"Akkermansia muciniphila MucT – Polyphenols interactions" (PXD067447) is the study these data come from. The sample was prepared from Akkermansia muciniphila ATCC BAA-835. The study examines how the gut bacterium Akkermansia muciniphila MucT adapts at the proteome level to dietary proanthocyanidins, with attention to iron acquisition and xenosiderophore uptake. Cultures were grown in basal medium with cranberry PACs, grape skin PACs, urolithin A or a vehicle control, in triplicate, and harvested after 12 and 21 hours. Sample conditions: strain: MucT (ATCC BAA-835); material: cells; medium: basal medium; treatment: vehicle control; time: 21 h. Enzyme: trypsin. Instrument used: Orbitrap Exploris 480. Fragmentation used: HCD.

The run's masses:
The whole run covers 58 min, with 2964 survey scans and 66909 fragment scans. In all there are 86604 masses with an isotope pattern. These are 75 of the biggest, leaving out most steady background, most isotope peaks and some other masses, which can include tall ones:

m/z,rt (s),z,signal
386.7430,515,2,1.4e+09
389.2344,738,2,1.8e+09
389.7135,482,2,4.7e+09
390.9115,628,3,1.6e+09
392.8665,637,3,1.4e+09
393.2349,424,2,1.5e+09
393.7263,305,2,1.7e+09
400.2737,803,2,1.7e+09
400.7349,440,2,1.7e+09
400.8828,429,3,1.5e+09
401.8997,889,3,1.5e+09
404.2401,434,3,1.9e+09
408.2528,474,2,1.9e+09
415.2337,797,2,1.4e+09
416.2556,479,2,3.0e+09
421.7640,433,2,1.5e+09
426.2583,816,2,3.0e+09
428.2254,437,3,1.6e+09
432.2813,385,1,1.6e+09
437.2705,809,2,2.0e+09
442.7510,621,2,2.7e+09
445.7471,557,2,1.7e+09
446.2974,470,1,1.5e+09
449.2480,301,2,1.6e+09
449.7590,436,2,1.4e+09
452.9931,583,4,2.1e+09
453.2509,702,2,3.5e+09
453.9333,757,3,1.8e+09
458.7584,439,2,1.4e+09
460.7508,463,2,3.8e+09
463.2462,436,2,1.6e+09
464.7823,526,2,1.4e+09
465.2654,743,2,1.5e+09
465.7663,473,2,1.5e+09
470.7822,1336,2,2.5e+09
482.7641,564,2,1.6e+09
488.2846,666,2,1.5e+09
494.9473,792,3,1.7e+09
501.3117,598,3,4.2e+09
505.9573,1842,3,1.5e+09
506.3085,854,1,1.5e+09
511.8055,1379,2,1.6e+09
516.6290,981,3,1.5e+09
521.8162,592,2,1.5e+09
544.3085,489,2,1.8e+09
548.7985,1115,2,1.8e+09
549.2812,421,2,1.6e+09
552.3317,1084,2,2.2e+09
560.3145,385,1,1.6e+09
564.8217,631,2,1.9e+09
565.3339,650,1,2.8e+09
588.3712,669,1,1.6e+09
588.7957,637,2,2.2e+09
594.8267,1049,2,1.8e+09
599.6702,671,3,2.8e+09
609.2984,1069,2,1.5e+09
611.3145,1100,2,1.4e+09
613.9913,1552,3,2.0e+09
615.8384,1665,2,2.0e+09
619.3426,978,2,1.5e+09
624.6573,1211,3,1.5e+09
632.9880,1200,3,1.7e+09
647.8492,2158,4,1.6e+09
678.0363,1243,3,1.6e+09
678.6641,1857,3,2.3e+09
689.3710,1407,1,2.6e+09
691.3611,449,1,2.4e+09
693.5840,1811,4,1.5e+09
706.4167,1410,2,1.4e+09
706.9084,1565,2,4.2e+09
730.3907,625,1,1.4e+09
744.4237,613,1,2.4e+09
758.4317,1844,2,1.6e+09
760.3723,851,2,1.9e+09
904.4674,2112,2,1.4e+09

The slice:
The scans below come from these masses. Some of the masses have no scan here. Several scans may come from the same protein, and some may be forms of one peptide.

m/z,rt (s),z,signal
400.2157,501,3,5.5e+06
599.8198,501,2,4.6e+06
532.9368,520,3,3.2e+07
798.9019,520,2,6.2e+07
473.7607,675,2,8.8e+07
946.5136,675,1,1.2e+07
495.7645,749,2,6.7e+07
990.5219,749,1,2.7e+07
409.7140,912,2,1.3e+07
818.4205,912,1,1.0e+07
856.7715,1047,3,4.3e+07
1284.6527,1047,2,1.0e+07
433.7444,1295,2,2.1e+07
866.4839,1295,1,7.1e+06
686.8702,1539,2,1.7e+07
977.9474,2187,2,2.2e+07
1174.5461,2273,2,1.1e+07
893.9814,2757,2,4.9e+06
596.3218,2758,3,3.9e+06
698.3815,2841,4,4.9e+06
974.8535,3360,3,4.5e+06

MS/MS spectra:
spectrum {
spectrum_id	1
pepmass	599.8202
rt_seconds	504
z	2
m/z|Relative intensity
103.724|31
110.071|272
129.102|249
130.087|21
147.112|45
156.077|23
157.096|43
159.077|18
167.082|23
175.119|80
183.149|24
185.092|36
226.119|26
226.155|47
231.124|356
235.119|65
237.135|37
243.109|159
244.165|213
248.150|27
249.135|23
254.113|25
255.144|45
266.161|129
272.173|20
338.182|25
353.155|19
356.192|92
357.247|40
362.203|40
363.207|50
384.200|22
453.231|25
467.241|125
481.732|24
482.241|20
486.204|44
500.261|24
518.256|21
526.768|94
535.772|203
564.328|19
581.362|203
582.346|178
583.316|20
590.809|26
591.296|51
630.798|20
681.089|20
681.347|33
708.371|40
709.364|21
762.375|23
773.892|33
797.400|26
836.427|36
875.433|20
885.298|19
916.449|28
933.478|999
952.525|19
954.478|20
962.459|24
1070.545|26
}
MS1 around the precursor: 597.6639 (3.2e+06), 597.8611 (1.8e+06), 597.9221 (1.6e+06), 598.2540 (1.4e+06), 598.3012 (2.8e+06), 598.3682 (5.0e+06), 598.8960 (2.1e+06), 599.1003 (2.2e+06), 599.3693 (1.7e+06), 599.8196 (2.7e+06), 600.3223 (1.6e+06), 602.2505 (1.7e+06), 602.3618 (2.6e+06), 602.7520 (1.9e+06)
Labelled peaks:
  175.119 y1 +R
  708.371 y5
  836.427 y6 +Q
  933.478 y7 +P
  467.241 y7²⁺
  1070.545 y8 +H
  535.772 y8²⁺
  266.161 b2 +KH
  916.449 y7-NH3
  526.768 y8-H2O²⁺
  248.150 b2-H2O
  249.135 b2-NH3
  237.135 b4-H2O²⁺
  590.809 p-H2O²⁺
  226.119 internal PQ
  235.119 internal HP
  110.071 Imm-H
Likeliest peptide: KHPQQEYIR
Confidence: secure, 99%
Other possibilities: none
From: ATP-dependent Clp protease ATP-binding subunit ClpX (clpX, B2UQZ1)

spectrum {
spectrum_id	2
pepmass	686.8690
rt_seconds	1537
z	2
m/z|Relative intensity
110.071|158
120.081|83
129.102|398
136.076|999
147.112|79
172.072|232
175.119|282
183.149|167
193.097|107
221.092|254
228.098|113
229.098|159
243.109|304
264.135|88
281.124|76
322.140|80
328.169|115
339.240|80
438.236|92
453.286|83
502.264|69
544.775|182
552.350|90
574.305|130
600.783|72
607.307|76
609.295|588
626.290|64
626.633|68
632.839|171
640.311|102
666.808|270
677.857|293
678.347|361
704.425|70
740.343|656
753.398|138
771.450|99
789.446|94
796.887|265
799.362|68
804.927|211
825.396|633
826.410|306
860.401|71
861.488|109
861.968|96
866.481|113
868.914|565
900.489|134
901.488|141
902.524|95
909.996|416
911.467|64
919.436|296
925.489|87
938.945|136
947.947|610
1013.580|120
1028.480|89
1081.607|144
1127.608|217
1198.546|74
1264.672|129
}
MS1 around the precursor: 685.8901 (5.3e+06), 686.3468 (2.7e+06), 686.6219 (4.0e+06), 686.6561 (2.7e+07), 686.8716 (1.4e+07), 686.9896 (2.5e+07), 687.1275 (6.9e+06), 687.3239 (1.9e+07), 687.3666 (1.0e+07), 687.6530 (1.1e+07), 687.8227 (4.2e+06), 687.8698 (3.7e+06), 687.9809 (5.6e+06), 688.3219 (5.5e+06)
Labelled peaks:
  147.112 y1 +K
  438.236 y4 +YGA
  640.311 y6 +AM
  753.398 y7 +L
  866.481 y8 +L
  1081.607 y10 +SK
  129.102 y1-H2O
  264.135 a2
  677.857 p-H2O²⁺
  678.347 p-NH3²⁺
  136.076 Imm-Y
Likeliest peptide: QYSKLLAMYGAK
Confidence: secure, 99%
Other possibilities: none
From: ATP-dependent Clp protease ATP-binding subunit ClpX (clpX, B2UQZ1)

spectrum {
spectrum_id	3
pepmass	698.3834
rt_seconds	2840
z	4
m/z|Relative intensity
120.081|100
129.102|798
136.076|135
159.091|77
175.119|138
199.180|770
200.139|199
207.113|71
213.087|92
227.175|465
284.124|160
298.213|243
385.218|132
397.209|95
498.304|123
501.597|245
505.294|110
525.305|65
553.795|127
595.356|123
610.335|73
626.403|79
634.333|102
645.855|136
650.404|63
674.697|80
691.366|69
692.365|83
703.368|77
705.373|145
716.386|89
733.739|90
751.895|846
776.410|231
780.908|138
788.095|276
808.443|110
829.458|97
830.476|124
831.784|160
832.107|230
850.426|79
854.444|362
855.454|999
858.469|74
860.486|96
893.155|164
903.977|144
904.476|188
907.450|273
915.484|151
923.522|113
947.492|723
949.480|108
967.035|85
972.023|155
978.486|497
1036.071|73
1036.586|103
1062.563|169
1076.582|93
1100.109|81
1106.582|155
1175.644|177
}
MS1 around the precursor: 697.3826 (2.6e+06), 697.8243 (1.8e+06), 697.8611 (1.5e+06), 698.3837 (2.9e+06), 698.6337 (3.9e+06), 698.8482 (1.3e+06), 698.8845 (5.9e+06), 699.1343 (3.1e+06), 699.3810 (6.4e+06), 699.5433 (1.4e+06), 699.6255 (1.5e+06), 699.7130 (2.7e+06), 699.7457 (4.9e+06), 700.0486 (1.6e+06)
Labelled peaks:
  175.119 y1 +R
  505.294 y4 +AMK
  634.333 y5 +E
  705.373 y6 +A
  776.410 y7 +A
  907.450 y8 +M
  978.486 y9 +A
  1106.582 y10 +K
  553.795 y10²⁺
  610.335 y11²⁺ +L
  645.855 y12²⁺ +A
  703.368 y13²⁺ +D
  751.895 y14²⁺ +P
  501.597 y14³⁺
  808.443 y15²⁺ +L
  915.484 y17²⁺ +DV
  972.023 y18²⁺ +L
  1036.071 y19²⁺ +K
  1100.109 y21²⁺ +GA
  733.739 y21³⁺
  788.095 y22³⁺ +Y
  855.454 y24³⁺ +AM
  893.155 y25³⁺ +L
  227.175 b2 +LL
  298.213 b3 +A
  1076.582 b10
  1175.644 b11 +V
  199.180 a2
  200.139 internal AK
  213.087 internal PD
  284.124 internal PDA
  397.209 internal LPDA
  525.305 internal PDALK
  136.076 Imm-Y
Likeliest peptide: LLAMYGAKLDVLPDALKAMAAEAMKR
Confidence: secure, 99%
Other possibilities: none
From: ATP-dependent Clp protease ATP-binding subunit ClpX (clpX, B2UQZ1)

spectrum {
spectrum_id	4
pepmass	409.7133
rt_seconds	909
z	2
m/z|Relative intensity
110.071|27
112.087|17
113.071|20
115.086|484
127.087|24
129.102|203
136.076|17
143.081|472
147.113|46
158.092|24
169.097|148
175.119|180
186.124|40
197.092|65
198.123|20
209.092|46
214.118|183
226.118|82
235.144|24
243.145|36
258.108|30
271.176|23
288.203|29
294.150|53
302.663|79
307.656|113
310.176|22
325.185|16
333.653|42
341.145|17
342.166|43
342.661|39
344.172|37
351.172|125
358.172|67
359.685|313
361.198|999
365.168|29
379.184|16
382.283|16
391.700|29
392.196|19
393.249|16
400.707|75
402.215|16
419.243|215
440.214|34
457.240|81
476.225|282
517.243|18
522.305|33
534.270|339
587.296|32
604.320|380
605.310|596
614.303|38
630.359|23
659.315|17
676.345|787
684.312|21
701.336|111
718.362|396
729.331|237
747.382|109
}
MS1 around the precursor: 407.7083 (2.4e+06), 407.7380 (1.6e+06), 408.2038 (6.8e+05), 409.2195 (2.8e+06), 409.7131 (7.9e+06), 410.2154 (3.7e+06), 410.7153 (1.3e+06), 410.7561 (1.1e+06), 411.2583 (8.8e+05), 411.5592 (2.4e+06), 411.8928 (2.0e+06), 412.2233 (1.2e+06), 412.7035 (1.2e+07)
Labelled peaks:
  175.119 y1 +R
  288.203 y2 +L
  419.243 y3 +M
  534.270 y4 +D
  605.310 y5 +A
  676.345 y6 +A
  747.382 y7 +A
  143.081 b2 +AA
  214.118 b3 +A
  158.092 y1-NH3
  271.176 y2-NH3
  402.215 y3-NH3
  517.243 y4-NH3
  587.296 y5-H2O
  294.150 y5-H2O²⁺
  659.315 y6-NH3
  115.086 a2
  186.124 a3
  400.707 p-H2O²⁺
  258.108 internal AAD
  112.087 Imm-R-NH3
Likeliest peptide: AAAADMLR
Confidence: secure, 99%
Other possibilities: none
From: ATP-dependent Clp protease ATP-binding subunit ClpX (clpX, B2UQZ1)

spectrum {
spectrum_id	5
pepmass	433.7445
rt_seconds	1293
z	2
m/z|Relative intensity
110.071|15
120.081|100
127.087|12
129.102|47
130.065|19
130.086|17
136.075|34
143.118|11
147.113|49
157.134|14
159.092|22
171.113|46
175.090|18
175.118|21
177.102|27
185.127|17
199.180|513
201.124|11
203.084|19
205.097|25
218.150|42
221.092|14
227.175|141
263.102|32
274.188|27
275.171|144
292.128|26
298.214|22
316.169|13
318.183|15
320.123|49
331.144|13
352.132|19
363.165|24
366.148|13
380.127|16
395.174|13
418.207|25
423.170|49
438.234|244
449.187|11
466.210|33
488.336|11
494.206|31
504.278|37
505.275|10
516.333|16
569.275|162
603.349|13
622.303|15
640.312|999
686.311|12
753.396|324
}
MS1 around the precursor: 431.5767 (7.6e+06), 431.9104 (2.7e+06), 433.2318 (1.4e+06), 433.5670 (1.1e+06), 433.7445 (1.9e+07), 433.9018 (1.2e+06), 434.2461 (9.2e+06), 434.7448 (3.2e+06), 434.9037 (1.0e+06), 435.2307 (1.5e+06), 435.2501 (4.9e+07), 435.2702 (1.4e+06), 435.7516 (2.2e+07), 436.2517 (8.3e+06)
Compared with scan 2, this peptide measures about 506.25 Da lighter. Recurring here: that scan's y1, y4, y6 and y7.
Labelled peaks:
  147.113 y1 +K
  218.150 y2 +A
  275.171 y3 +G
  438.234 y4 +Y
  569.275 y5 +M
  640.312 y6 +A
  753.396 y7 +L
  227.175 b2 +LL
  298.214 b3 +A
  129.102 y1-H2O
  130.086 y1-NH3
  201.124 y2-NH3
  199.180 a2
  157.134 internal LA-CO
  175.090 internal AM-CO
  185.127 internal LA
  203.084 internal AM
  221.092 internal YG
  292.128 internal YGA
  316.169 internal LAM
  352.132 internal MYG
  366.148 internal AMY
  423.170 internal AMYG
  136.075 Imm-Y
Likeliest peptide: LLAMYGAK
Confidence: secure, 99%
Other possibilities: none
From: ATP-dependent Clp protease ATP-binding subunit ClpX (clpX, B2UQZ1)

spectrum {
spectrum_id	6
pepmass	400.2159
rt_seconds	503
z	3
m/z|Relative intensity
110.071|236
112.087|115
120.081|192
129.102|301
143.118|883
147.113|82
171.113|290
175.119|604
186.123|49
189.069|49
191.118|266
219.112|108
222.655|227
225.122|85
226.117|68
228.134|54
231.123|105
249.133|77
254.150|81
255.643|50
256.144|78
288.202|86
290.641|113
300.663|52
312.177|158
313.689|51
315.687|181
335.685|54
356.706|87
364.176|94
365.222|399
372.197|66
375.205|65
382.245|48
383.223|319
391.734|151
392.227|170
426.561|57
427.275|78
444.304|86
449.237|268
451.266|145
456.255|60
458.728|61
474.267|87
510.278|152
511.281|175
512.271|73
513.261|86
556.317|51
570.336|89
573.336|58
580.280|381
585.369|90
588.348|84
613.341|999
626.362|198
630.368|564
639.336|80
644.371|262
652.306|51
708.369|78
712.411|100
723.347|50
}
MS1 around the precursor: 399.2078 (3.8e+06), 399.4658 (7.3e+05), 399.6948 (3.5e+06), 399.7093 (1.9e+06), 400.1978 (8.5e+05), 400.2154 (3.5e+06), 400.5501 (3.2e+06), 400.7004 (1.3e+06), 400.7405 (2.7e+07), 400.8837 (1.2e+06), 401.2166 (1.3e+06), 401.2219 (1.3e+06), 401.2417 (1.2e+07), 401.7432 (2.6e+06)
Labelled peaks:
  175.119 y1 +R
  288.202 y2 +I
  451.266 y3 +Y
  708.369 y5 +QE
  458.728 y7-NH3²⁺
  249.133 b2-NH3
  110.071 Imm-H
  112.087 Imm-R-NH3
Likeliest peptide: KHPQQEYIR
Confidence: probable, 90%
Other possibilities: none
From: ATP-dependent Clp protease ATP-binding subunit ClpX (clpX, B2UQZ1)
Probably co-isolated: AVGELRR (2+), giving b2 171.113, b3 228.134, y3 444.304, b6 626.362, y5 630.368

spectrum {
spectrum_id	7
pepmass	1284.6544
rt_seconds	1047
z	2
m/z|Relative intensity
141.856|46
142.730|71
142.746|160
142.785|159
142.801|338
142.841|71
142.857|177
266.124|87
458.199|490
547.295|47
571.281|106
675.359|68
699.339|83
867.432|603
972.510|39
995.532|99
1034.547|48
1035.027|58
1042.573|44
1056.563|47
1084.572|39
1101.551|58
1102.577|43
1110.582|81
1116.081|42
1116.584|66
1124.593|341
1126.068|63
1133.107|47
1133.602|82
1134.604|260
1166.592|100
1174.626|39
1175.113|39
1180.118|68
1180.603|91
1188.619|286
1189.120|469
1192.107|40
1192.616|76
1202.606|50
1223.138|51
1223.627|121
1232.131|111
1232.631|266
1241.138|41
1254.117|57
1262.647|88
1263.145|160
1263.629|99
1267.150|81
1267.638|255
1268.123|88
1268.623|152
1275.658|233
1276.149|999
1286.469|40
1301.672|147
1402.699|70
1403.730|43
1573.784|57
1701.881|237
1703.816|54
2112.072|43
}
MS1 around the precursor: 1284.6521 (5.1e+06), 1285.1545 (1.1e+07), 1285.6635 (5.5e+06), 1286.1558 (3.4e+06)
Labelled peaks:
  458.199 y4
  571.281 y5 +I
  699.339 y6 +Q
  867.432 y8 +PA
  995.532 y9 +K
  1166.592 y11 +GN
  1267.638 y12 +T
  1034.547 y19²⁺
  1134.604 y21²⁺ +TV
  1192.107 y22²⁺ +D
  972.510 b9
  1101.551 b10 +E
  1202.606 b11 +T
  1301.672 b12 +V
  1402.699 b13 +T
  1573.784 b15 +GN
  1701.881 b16 +K
  1124.593 b21²⁺
  1188.619 b22²⁺ +Q
  1232.131 b23²⁺ +S
  1116.081 b21-NH3²⁺
  1180.118 b22-NH3²⁺
  1223.138 b23-H2O²⁺
  1223.627 b23-NH3²⁺
  1275.658 p-H2O²⁺
  1276.149 p-NH3²⁺
  266.124 internal HQ
  675.359 internal PAQIHQ
  1116.584 b21-NH3²⁺ 13C
  1189.120 b22²⁺ 13C
  1192.616 y22²⁺ 13C
  1232.631 b23²⁺ 13C
Likeliest peptide: NADTVTITRETVTGNKPAQIHQSS
Confidence: secure, 99%
Other possibilities: none
From: ATP-dependent Clp protease ATP-binding subunit ClpX (clpX, B2UQZ1)

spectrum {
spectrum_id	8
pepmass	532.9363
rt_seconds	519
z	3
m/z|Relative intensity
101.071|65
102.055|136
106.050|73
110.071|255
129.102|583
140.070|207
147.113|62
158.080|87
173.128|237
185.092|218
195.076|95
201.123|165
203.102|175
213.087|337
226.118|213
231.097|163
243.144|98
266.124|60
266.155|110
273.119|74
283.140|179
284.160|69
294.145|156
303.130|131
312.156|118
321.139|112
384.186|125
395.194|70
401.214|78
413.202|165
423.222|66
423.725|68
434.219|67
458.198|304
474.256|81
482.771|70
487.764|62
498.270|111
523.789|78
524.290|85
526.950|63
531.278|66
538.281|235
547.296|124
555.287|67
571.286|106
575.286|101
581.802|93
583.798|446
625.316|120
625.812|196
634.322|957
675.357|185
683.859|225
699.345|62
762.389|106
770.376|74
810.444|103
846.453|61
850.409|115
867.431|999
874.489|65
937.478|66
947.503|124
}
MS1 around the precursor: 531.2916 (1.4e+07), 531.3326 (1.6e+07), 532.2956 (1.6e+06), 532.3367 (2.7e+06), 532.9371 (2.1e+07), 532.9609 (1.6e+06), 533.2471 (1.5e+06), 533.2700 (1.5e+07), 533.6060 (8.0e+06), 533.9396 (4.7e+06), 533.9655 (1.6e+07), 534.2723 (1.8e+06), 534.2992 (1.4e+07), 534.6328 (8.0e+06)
Compared with scan 7, this peptide measures about 971.51 Da lighter. Shared peaks include that scan's y4, y5, y6 and y8. Shifted by that mass: that scan's b11 to 231.097 (b2 here).
Labelled peaks:
  106.050 y1 +S
  321.139 y3 +QS
  458.198 y4 +H
  571.286 y5 +I
  699.345 y6 +Q
  770.376 y7 +A
  867.431 y8 +P
  434.219 y8²⁺
  498.270 y9²⁺ +K
  555.287 y10²⁺ +N
  583.798 y11²⁺ +G
  634.322 y12²⁺ +T
  683.859 y13²⁺ +V
  231.097 b2 +ET
  303.130 y3-H2O
  850.409 y8-NH3
  575.286 y11-NH3²⁺
  625.316 y12-H2O²⁺
  625.812 y12-NH3²⁺
  213.087 b2-H2O
  312.156 b3-H2O
  413.202 b4-H2O
  102.055 a1
  203.102 a2
  173.128 internal TV-CO
  201.123 internal TV
  243.144 internal NK
  266.124 internal HQ
  273.119 internal TGN
  401.214 internal TGNK
  547.296 internal PAQIH
  675.357 internal PAQIHQ
  101.071 Imm-Q
  110.071 Imm-H
Likeliest peptide: ETVTGNKPAQIHQSS
Confidence: secure, 99%
Other possibilities: none
From: ATP-dependent Clp protease ATP-binding subunit ClpX (clpX, B2UQZ1)

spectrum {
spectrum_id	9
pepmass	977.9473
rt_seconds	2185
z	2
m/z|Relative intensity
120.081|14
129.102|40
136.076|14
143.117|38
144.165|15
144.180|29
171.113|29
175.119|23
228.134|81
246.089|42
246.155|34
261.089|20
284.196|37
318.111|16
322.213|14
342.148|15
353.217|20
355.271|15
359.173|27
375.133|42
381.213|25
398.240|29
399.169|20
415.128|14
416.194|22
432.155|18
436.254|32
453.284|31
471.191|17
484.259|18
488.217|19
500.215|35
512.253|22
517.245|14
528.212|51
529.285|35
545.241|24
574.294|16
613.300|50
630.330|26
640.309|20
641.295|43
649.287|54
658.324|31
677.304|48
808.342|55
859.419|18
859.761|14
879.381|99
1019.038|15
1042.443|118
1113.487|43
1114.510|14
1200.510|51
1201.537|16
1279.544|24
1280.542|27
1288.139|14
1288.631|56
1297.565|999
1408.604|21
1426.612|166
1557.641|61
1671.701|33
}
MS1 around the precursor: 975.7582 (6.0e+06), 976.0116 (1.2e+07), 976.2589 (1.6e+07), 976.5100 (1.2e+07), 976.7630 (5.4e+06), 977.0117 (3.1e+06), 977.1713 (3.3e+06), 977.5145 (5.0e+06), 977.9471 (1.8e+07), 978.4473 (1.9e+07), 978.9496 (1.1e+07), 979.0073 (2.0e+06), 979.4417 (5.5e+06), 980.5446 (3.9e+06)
Labelled peaks:
  175.119 y1 +R
  246.155 y2 +A
  574.294 y5 +QAE
  677.304 y6 +C
  808.342 y7 +M
  879.381 y8 +A
  1042.443 y9 +Y
  1113.487 y10 +A
  1200.510 y11 +S
  1297.565 y12 +P
  649.287 y12²⁺
  1426.612 y13 +E
  1557.641 y14 +M
  1671.701 y15 +N
  171.113 b2 +GI
  284.196 b3 +L
  398.240 b4 +N
  529.285 b5 +M
  658.324 b6 +E
  1279.544 y12-H2O
  1280.542 y12-NH3
  1408.604 y13-H2O
  381.213 b4-NH3
  512.253 b5-NH3
  640.309 b6-H2O
  641.295 b6-NH3
  143.117 a2
  630.330 a6
  228.134 internal LN
  246.089 internal NM
  261.089 internal ME
  359.173 internal LNM
  375.133 internal NME
  432.155 internal CQAE
  488.217 internal LNME
  136.076 Imm-Y
Likeliest peptide: GILNMEPSAYAMCQAEAR
Confidence: secure, 99%
Other possibilities: none
From: ATP-dependent Clp protease ATP-binding subunit ClpX (clpX, B2UQZ1)

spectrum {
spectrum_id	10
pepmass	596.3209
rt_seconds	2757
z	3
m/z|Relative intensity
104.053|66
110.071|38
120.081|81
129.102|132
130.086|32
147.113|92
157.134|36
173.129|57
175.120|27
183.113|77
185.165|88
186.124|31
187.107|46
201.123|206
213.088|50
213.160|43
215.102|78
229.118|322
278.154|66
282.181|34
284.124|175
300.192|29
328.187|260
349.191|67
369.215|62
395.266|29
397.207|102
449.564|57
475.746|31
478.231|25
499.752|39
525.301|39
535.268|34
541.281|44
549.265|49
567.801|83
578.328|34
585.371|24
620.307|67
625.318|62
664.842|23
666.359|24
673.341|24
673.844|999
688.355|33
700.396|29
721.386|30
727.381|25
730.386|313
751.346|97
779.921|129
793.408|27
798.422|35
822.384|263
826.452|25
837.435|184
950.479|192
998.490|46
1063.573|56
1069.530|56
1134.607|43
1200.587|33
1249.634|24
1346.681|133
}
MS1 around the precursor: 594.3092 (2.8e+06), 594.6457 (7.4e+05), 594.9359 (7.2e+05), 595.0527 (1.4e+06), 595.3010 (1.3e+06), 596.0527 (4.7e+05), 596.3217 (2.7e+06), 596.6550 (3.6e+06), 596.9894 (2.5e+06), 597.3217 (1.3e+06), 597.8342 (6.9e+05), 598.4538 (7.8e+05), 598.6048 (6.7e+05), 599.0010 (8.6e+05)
Labelled peaks:
  147.113 y1 +K
  278.154 y2 +M
  349.191 y3 +A
  478.231 y4 +E
  549.265 y5 +A
  620.307 y6 +A
  751.346 y7 +M
  822.384 y8 +A
  950.479 y9 +K
  475.746 y9²⁺
  1063.573 y10 +L
  1134.607 y11 +A
  567.801 y11²⁺
  1249.634 y12 +D
  625.318 y12²⁺
  1346.681 y13 +P
  673.844 y13²⁺
  730.386 y14²⁺ +L
  779.921 y15²⁺ +V
  837.435 y16²⁺ +D
  229.118 b2 +LD
  328.187 b3 +V
  129.102 y1-H2O
  130.086 y1-NH3
  664.842 y13-H2O²⁺
  721.386 y14-H2O²⁺
  201.123 a2
  300.192 a3
  185.165 internal VL-CO
  187.107 internal DV-CO
  213.088 internal PD
  213.160 internal VL
  215.102 internal DV
  284.124 internal PDA
  397.207 internal LPDA
  525.301 internal PDALK
  104.053 Imm-M
Likeliest peptide: LDVLPDALKAMAAEAMK
Confidence: secure, 99%
Other possibilities: none
From: ATP-dependent Clp protease ATP-binding subunit ClpX (clpX, B2UQZ1)

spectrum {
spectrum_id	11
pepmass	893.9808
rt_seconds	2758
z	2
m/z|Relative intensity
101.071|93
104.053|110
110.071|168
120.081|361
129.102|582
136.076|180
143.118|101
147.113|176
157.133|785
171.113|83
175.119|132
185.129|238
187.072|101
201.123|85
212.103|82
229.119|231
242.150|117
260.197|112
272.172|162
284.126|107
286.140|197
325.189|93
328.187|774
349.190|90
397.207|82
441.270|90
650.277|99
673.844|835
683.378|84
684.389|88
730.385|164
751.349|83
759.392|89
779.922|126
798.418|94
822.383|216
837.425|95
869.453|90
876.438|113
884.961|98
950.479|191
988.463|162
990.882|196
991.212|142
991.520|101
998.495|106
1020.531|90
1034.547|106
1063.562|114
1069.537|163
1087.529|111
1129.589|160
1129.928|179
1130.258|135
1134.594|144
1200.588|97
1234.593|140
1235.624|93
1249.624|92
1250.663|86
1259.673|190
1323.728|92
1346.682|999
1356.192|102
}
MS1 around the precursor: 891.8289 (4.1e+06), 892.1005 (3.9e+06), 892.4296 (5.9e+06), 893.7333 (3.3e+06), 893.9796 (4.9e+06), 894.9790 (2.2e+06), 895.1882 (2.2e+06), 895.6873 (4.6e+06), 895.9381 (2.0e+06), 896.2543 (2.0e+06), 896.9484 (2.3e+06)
Same neutral mass as scan 10, in a different charge state and at about the same time. The peaks in common include that scan's y10, y11, y12, y13, y13²⁺, y14²⁺, y15²⁺ and y16²⁺.
Labelled peaks:
  147.113 y1 +K
  349.190 y3 +AM
  751.349 y7
  822.383 y8 +A
  950.479 y9 +K
  1063.562 y10 +L
  1134.594 y11 +A
  1249.624 y12 +D
  1346.682 y13 +P
  673.844 y13²⁺
  730.385 y14²⁺ +L
  779.922 y15²⁺ +V
  837.425 y16²⁺ +D
  229.119 b2 +LD
  328.187 b3 +V
  441.270 b4 +L
  129.102 y1-H2O
  201.123 a2
  884.961 p-H2O²⁺
  157.133 internal AL-CO
  185.129 internal AL
  187.072 internal DA
  284.126 internal PDA
  397.207 internal LPDA
  104.053 Imm-M
Likeliest peptide: LDVLPDALKAMAAEAMK
Confidence: secure, 99%
Other possibilities: none
From: ATP-dependent Clp protease ATP-binding subunit ClpX (clpX, B2UQZ1)

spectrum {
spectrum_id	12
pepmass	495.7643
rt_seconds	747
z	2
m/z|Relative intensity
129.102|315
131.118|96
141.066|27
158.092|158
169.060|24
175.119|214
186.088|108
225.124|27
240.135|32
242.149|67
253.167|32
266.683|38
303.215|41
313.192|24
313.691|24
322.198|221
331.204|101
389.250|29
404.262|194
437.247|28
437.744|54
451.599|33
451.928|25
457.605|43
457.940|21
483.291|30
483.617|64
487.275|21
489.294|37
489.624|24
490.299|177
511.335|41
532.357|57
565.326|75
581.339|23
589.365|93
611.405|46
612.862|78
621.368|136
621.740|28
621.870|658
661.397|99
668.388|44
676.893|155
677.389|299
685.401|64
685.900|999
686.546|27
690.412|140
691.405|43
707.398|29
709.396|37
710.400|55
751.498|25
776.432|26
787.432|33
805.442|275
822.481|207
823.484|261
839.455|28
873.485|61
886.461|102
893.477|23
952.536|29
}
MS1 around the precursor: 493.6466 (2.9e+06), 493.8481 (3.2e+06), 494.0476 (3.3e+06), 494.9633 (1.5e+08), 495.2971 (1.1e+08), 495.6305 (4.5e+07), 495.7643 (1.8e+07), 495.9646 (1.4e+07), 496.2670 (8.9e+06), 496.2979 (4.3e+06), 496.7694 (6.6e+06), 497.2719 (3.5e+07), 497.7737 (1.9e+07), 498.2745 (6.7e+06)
Labelled peaks:
  175.119 y1 +R
  389.250 y3 +IT
  490.299 y4 +T
  589.365 y5 +V
  690.412 y6 +T
  805.442 y7 +D
  186.088 b2 +NA
  787.432 y7-H2O
  169.060 b2-NH3
  158.092 a2
Likeliest peptide: NADTVTITR
Confidence: secure, 99%
Other possibilities: none
From: ATP-dependent Clp protease ATP-binding subunit ClpX (clpX, B2UQZ1)
Probably co-isolated: IQLRVPDEKTKR (3+), giving b2 242.149, y2 303.215, y3 404.262, b4 511.335, y4 532.357, y5 661.397, b7 822.481

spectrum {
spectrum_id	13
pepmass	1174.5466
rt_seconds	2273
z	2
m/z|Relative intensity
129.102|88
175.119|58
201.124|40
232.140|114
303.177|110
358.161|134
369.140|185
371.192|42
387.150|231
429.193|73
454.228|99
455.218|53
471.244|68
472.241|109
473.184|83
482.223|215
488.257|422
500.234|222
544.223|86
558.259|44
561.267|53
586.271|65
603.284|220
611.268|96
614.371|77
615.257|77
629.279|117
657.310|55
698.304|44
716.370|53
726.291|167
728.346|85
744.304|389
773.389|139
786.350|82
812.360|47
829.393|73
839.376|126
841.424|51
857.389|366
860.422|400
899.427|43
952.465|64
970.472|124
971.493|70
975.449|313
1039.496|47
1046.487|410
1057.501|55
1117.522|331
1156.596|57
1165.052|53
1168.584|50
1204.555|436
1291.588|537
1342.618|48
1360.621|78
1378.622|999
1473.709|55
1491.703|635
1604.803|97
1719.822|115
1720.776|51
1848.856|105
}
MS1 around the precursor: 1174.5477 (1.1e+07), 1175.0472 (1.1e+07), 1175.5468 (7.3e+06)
Labelled peaks:
  175.119 y1 +R
  232.140 y2 +G
  303.177 y3 +A
  488.257 y5 +GQ
  603.284 y6 +D
  716.370 y7 +I
  773.389 y8 +G
  860.422 y9 +S
  975.449 y10 +D
  1046.487 y11 +A
  1117.522 y12 +A
  1204.555 y13 +S
  1291.588 y14 +S
  1378.622 y15 +S
  1491.703 y16 +L
  1719.822 y18 +DI
  1848.856 y19 +E
  387.150 b4
  500.234 b5 +I
  629.279 b6 +E
  744.304 b7 +D
  857.389 b8 +I
  970.472 b9 +L
  1057.501 b10 +S
  369.140 b4-H2O
  482.223 b5-H2O
  611.268 b6-H2O
  726.291 b7-H2O
  839.376 b8-H2O
  952.465 b9-H2O
  1039.496 b10-H2O
  472.241 a5
  829.393 a8
  201.124 internal LS
  358.161 internal DIE
  371.192 internal AADI
  471.244 internal IEDI
Likeliest peptide: EAADIEDILSSSAADSGIDGQAGR
Confidence: secure, 99%
Other possibilities: none
From: Glycosyl transferase family 2 (Amuc_2093, B2UPM4)

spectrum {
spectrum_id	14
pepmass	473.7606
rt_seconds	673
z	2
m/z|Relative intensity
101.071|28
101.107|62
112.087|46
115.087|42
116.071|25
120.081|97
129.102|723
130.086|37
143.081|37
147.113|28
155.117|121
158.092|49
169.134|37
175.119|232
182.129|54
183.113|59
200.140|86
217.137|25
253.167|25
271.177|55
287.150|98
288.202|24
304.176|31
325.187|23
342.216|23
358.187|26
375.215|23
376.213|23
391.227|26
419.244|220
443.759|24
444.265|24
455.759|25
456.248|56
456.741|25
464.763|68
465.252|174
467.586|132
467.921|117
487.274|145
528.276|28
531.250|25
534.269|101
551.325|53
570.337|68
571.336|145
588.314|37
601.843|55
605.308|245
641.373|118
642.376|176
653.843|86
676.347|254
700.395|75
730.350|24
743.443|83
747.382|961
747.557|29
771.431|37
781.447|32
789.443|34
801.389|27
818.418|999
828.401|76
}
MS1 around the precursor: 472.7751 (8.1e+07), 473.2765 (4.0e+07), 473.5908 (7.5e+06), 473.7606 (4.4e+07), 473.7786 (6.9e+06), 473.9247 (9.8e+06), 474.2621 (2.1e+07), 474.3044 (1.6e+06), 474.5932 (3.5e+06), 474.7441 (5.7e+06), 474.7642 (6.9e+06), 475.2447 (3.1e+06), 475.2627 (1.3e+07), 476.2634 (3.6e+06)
Relative to scan 4, this peptide measures about 128.09 Da heavier. The peaks in common include that scan's y1, y2, y3, y4, y5, y6 and y7. Shifted by that mass: that scan's b2 to 271.177 (b3 here), b3 to 342.216 (b4 here).
Labelled peaks:
  175.119 y1 +R
  288.202 y2 +L
  419.244 y3 +M
  534.269 y4 +D
  605.308 y5 +A
  676.347 y6 +A
  747.382 y7 +A
  818.418 y8 +A
  200.140 b2 +KA
  271.177 b3 +A
  342.216 b4 +A
  528.276 b6 +AD
  158.092 y1-NH3
  730.350 y7-NH3
  801.389 y8-NH3
  182.129 b2-H2O
  183.113 b2-NH3
  253.167 b3-H2O
  325.187 b4-NH3
  101.107 a1
  464.763 p-H2O²⁺
  465.252 p-NH3²⁺
  115.087 internal AA-CO
  143.081 internal AA
  112.087 Imm-R-NH3
Likeliest peptide: KAAAADMLR
Confidence: secure, 99%
Other possibilities: none
From: ATP-dependent Clp protease ATP-binding subunit ClpX (clpX, B2UQZ1)

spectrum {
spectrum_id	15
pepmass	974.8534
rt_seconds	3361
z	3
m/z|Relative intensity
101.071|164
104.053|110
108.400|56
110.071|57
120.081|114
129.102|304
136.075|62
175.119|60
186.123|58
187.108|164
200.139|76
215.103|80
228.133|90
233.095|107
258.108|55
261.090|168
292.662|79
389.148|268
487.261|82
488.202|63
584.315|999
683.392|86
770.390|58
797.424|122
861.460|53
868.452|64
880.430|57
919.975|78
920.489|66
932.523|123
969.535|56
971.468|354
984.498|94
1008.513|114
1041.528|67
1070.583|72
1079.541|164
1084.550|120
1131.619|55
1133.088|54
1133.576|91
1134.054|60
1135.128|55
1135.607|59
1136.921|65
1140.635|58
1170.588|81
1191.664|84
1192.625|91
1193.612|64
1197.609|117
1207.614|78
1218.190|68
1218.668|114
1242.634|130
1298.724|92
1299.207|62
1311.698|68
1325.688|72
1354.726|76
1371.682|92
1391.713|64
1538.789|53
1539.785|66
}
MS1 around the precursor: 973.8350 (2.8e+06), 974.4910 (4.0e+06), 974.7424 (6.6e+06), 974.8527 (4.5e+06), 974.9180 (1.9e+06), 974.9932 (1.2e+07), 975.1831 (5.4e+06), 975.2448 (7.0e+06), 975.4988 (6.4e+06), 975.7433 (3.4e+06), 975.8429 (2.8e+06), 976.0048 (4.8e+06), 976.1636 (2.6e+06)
Labelled peaks:
  175.119 y1 +R
  487.261 y5
  584.315 y6 +P
  292.662 y6²⁺
  683.392 y7 +V
  797.424 y8 +N
  971.468 y9 +C(+71.04)
  1084.550 y10 +I
  1242.634 y12 +GT
  1371.682 y13 +E
  1218.190 y23²⁺
  1354.726 y26²⁺ +SGE
  215.103 b2 +DV
  488.202 b5 +SGE
  1197.609 b12
  1325.688 b13 +K
  1131.619 y21-NH3²⁺
  187.108 a2
  200.139 internal VQ-CO
  228.133 internal VQ
  101.071 Imm-Q
Likeliest peptide: DVSGEGVQQALLKIIEGTIC(+71.04)NVPPTGGR
Confidence: uncertain, 40%
Other possibilities: none
From: ATP-dependent Clp protease ATP-binding subunit ClpX (clpX, B2UQZ1), if the peptide is right

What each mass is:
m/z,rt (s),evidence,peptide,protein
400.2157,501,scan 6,KHPQQEYIR,clpX
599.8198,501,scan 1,KHPQQEYIR,clpX
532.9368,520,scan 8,ETVTGNKPAQIHQSS,clpX
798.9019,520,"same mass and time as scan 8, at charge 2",ETVTGNKPAQIHQSS,clpX
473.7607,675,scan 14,KAAAADMLR,clpX
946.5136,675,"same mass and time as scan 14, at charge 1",KAAAADMLR,clpX
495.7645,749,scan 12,NADTVTITR,clpX
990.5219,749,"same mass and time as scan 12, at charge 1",NADTVTITR,clpX
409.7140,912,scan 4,AAAADMLR,clpX
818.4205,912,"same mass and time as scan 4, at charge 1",AAAADMLR,clpX
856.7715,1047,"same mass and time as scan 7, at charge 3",NADTVTITRETVTGNKPAQIHQSS,clpX
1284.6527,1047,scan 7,NADTVTITRETVTGNKPAQIHQSS,clpX
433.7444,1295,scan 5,LLAMYGAK,clpX
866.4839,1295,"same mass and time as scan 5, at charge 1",LLAMYGAK,clpX
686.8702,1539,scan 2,QYSKLLAMYGAK,clpX
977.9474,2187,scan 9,GILNMEPSAYAMCQAEAR,clpX
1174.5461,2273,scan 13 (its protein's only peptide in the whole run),EAADIEDILSSSAADSGIDGQAGR,Glycosyl transferase family 2 (B2UPM4) (rests on one peptide)
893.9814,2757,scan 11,LDVLPDALKAMAAEAMK,clpX
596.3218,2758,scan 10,LDVLPDALKAMAAEAMK,clpX
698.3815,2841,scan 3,LLAMYGAKLDVLPDALKAMAAEAMKR,clpX
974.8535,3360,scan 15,DVSGEGVQQALLKIIEGTIC(+71.04)NVPPTGGR (only a guess),"clpX, if the peptide is right"

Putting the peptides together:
- Scans 1, 2, 3, 4, 5, 6, 7, 8, 9, 10, 11, 12 and 14: 11 peptides of ATP-dependent Clp protease ATP-binding subunit ClpX (clpX, B2UQZ1). These scans cover residues 60-86, 270-278, 377-406 and 433-456 of its 456 residues. Scan 15 may belong here too.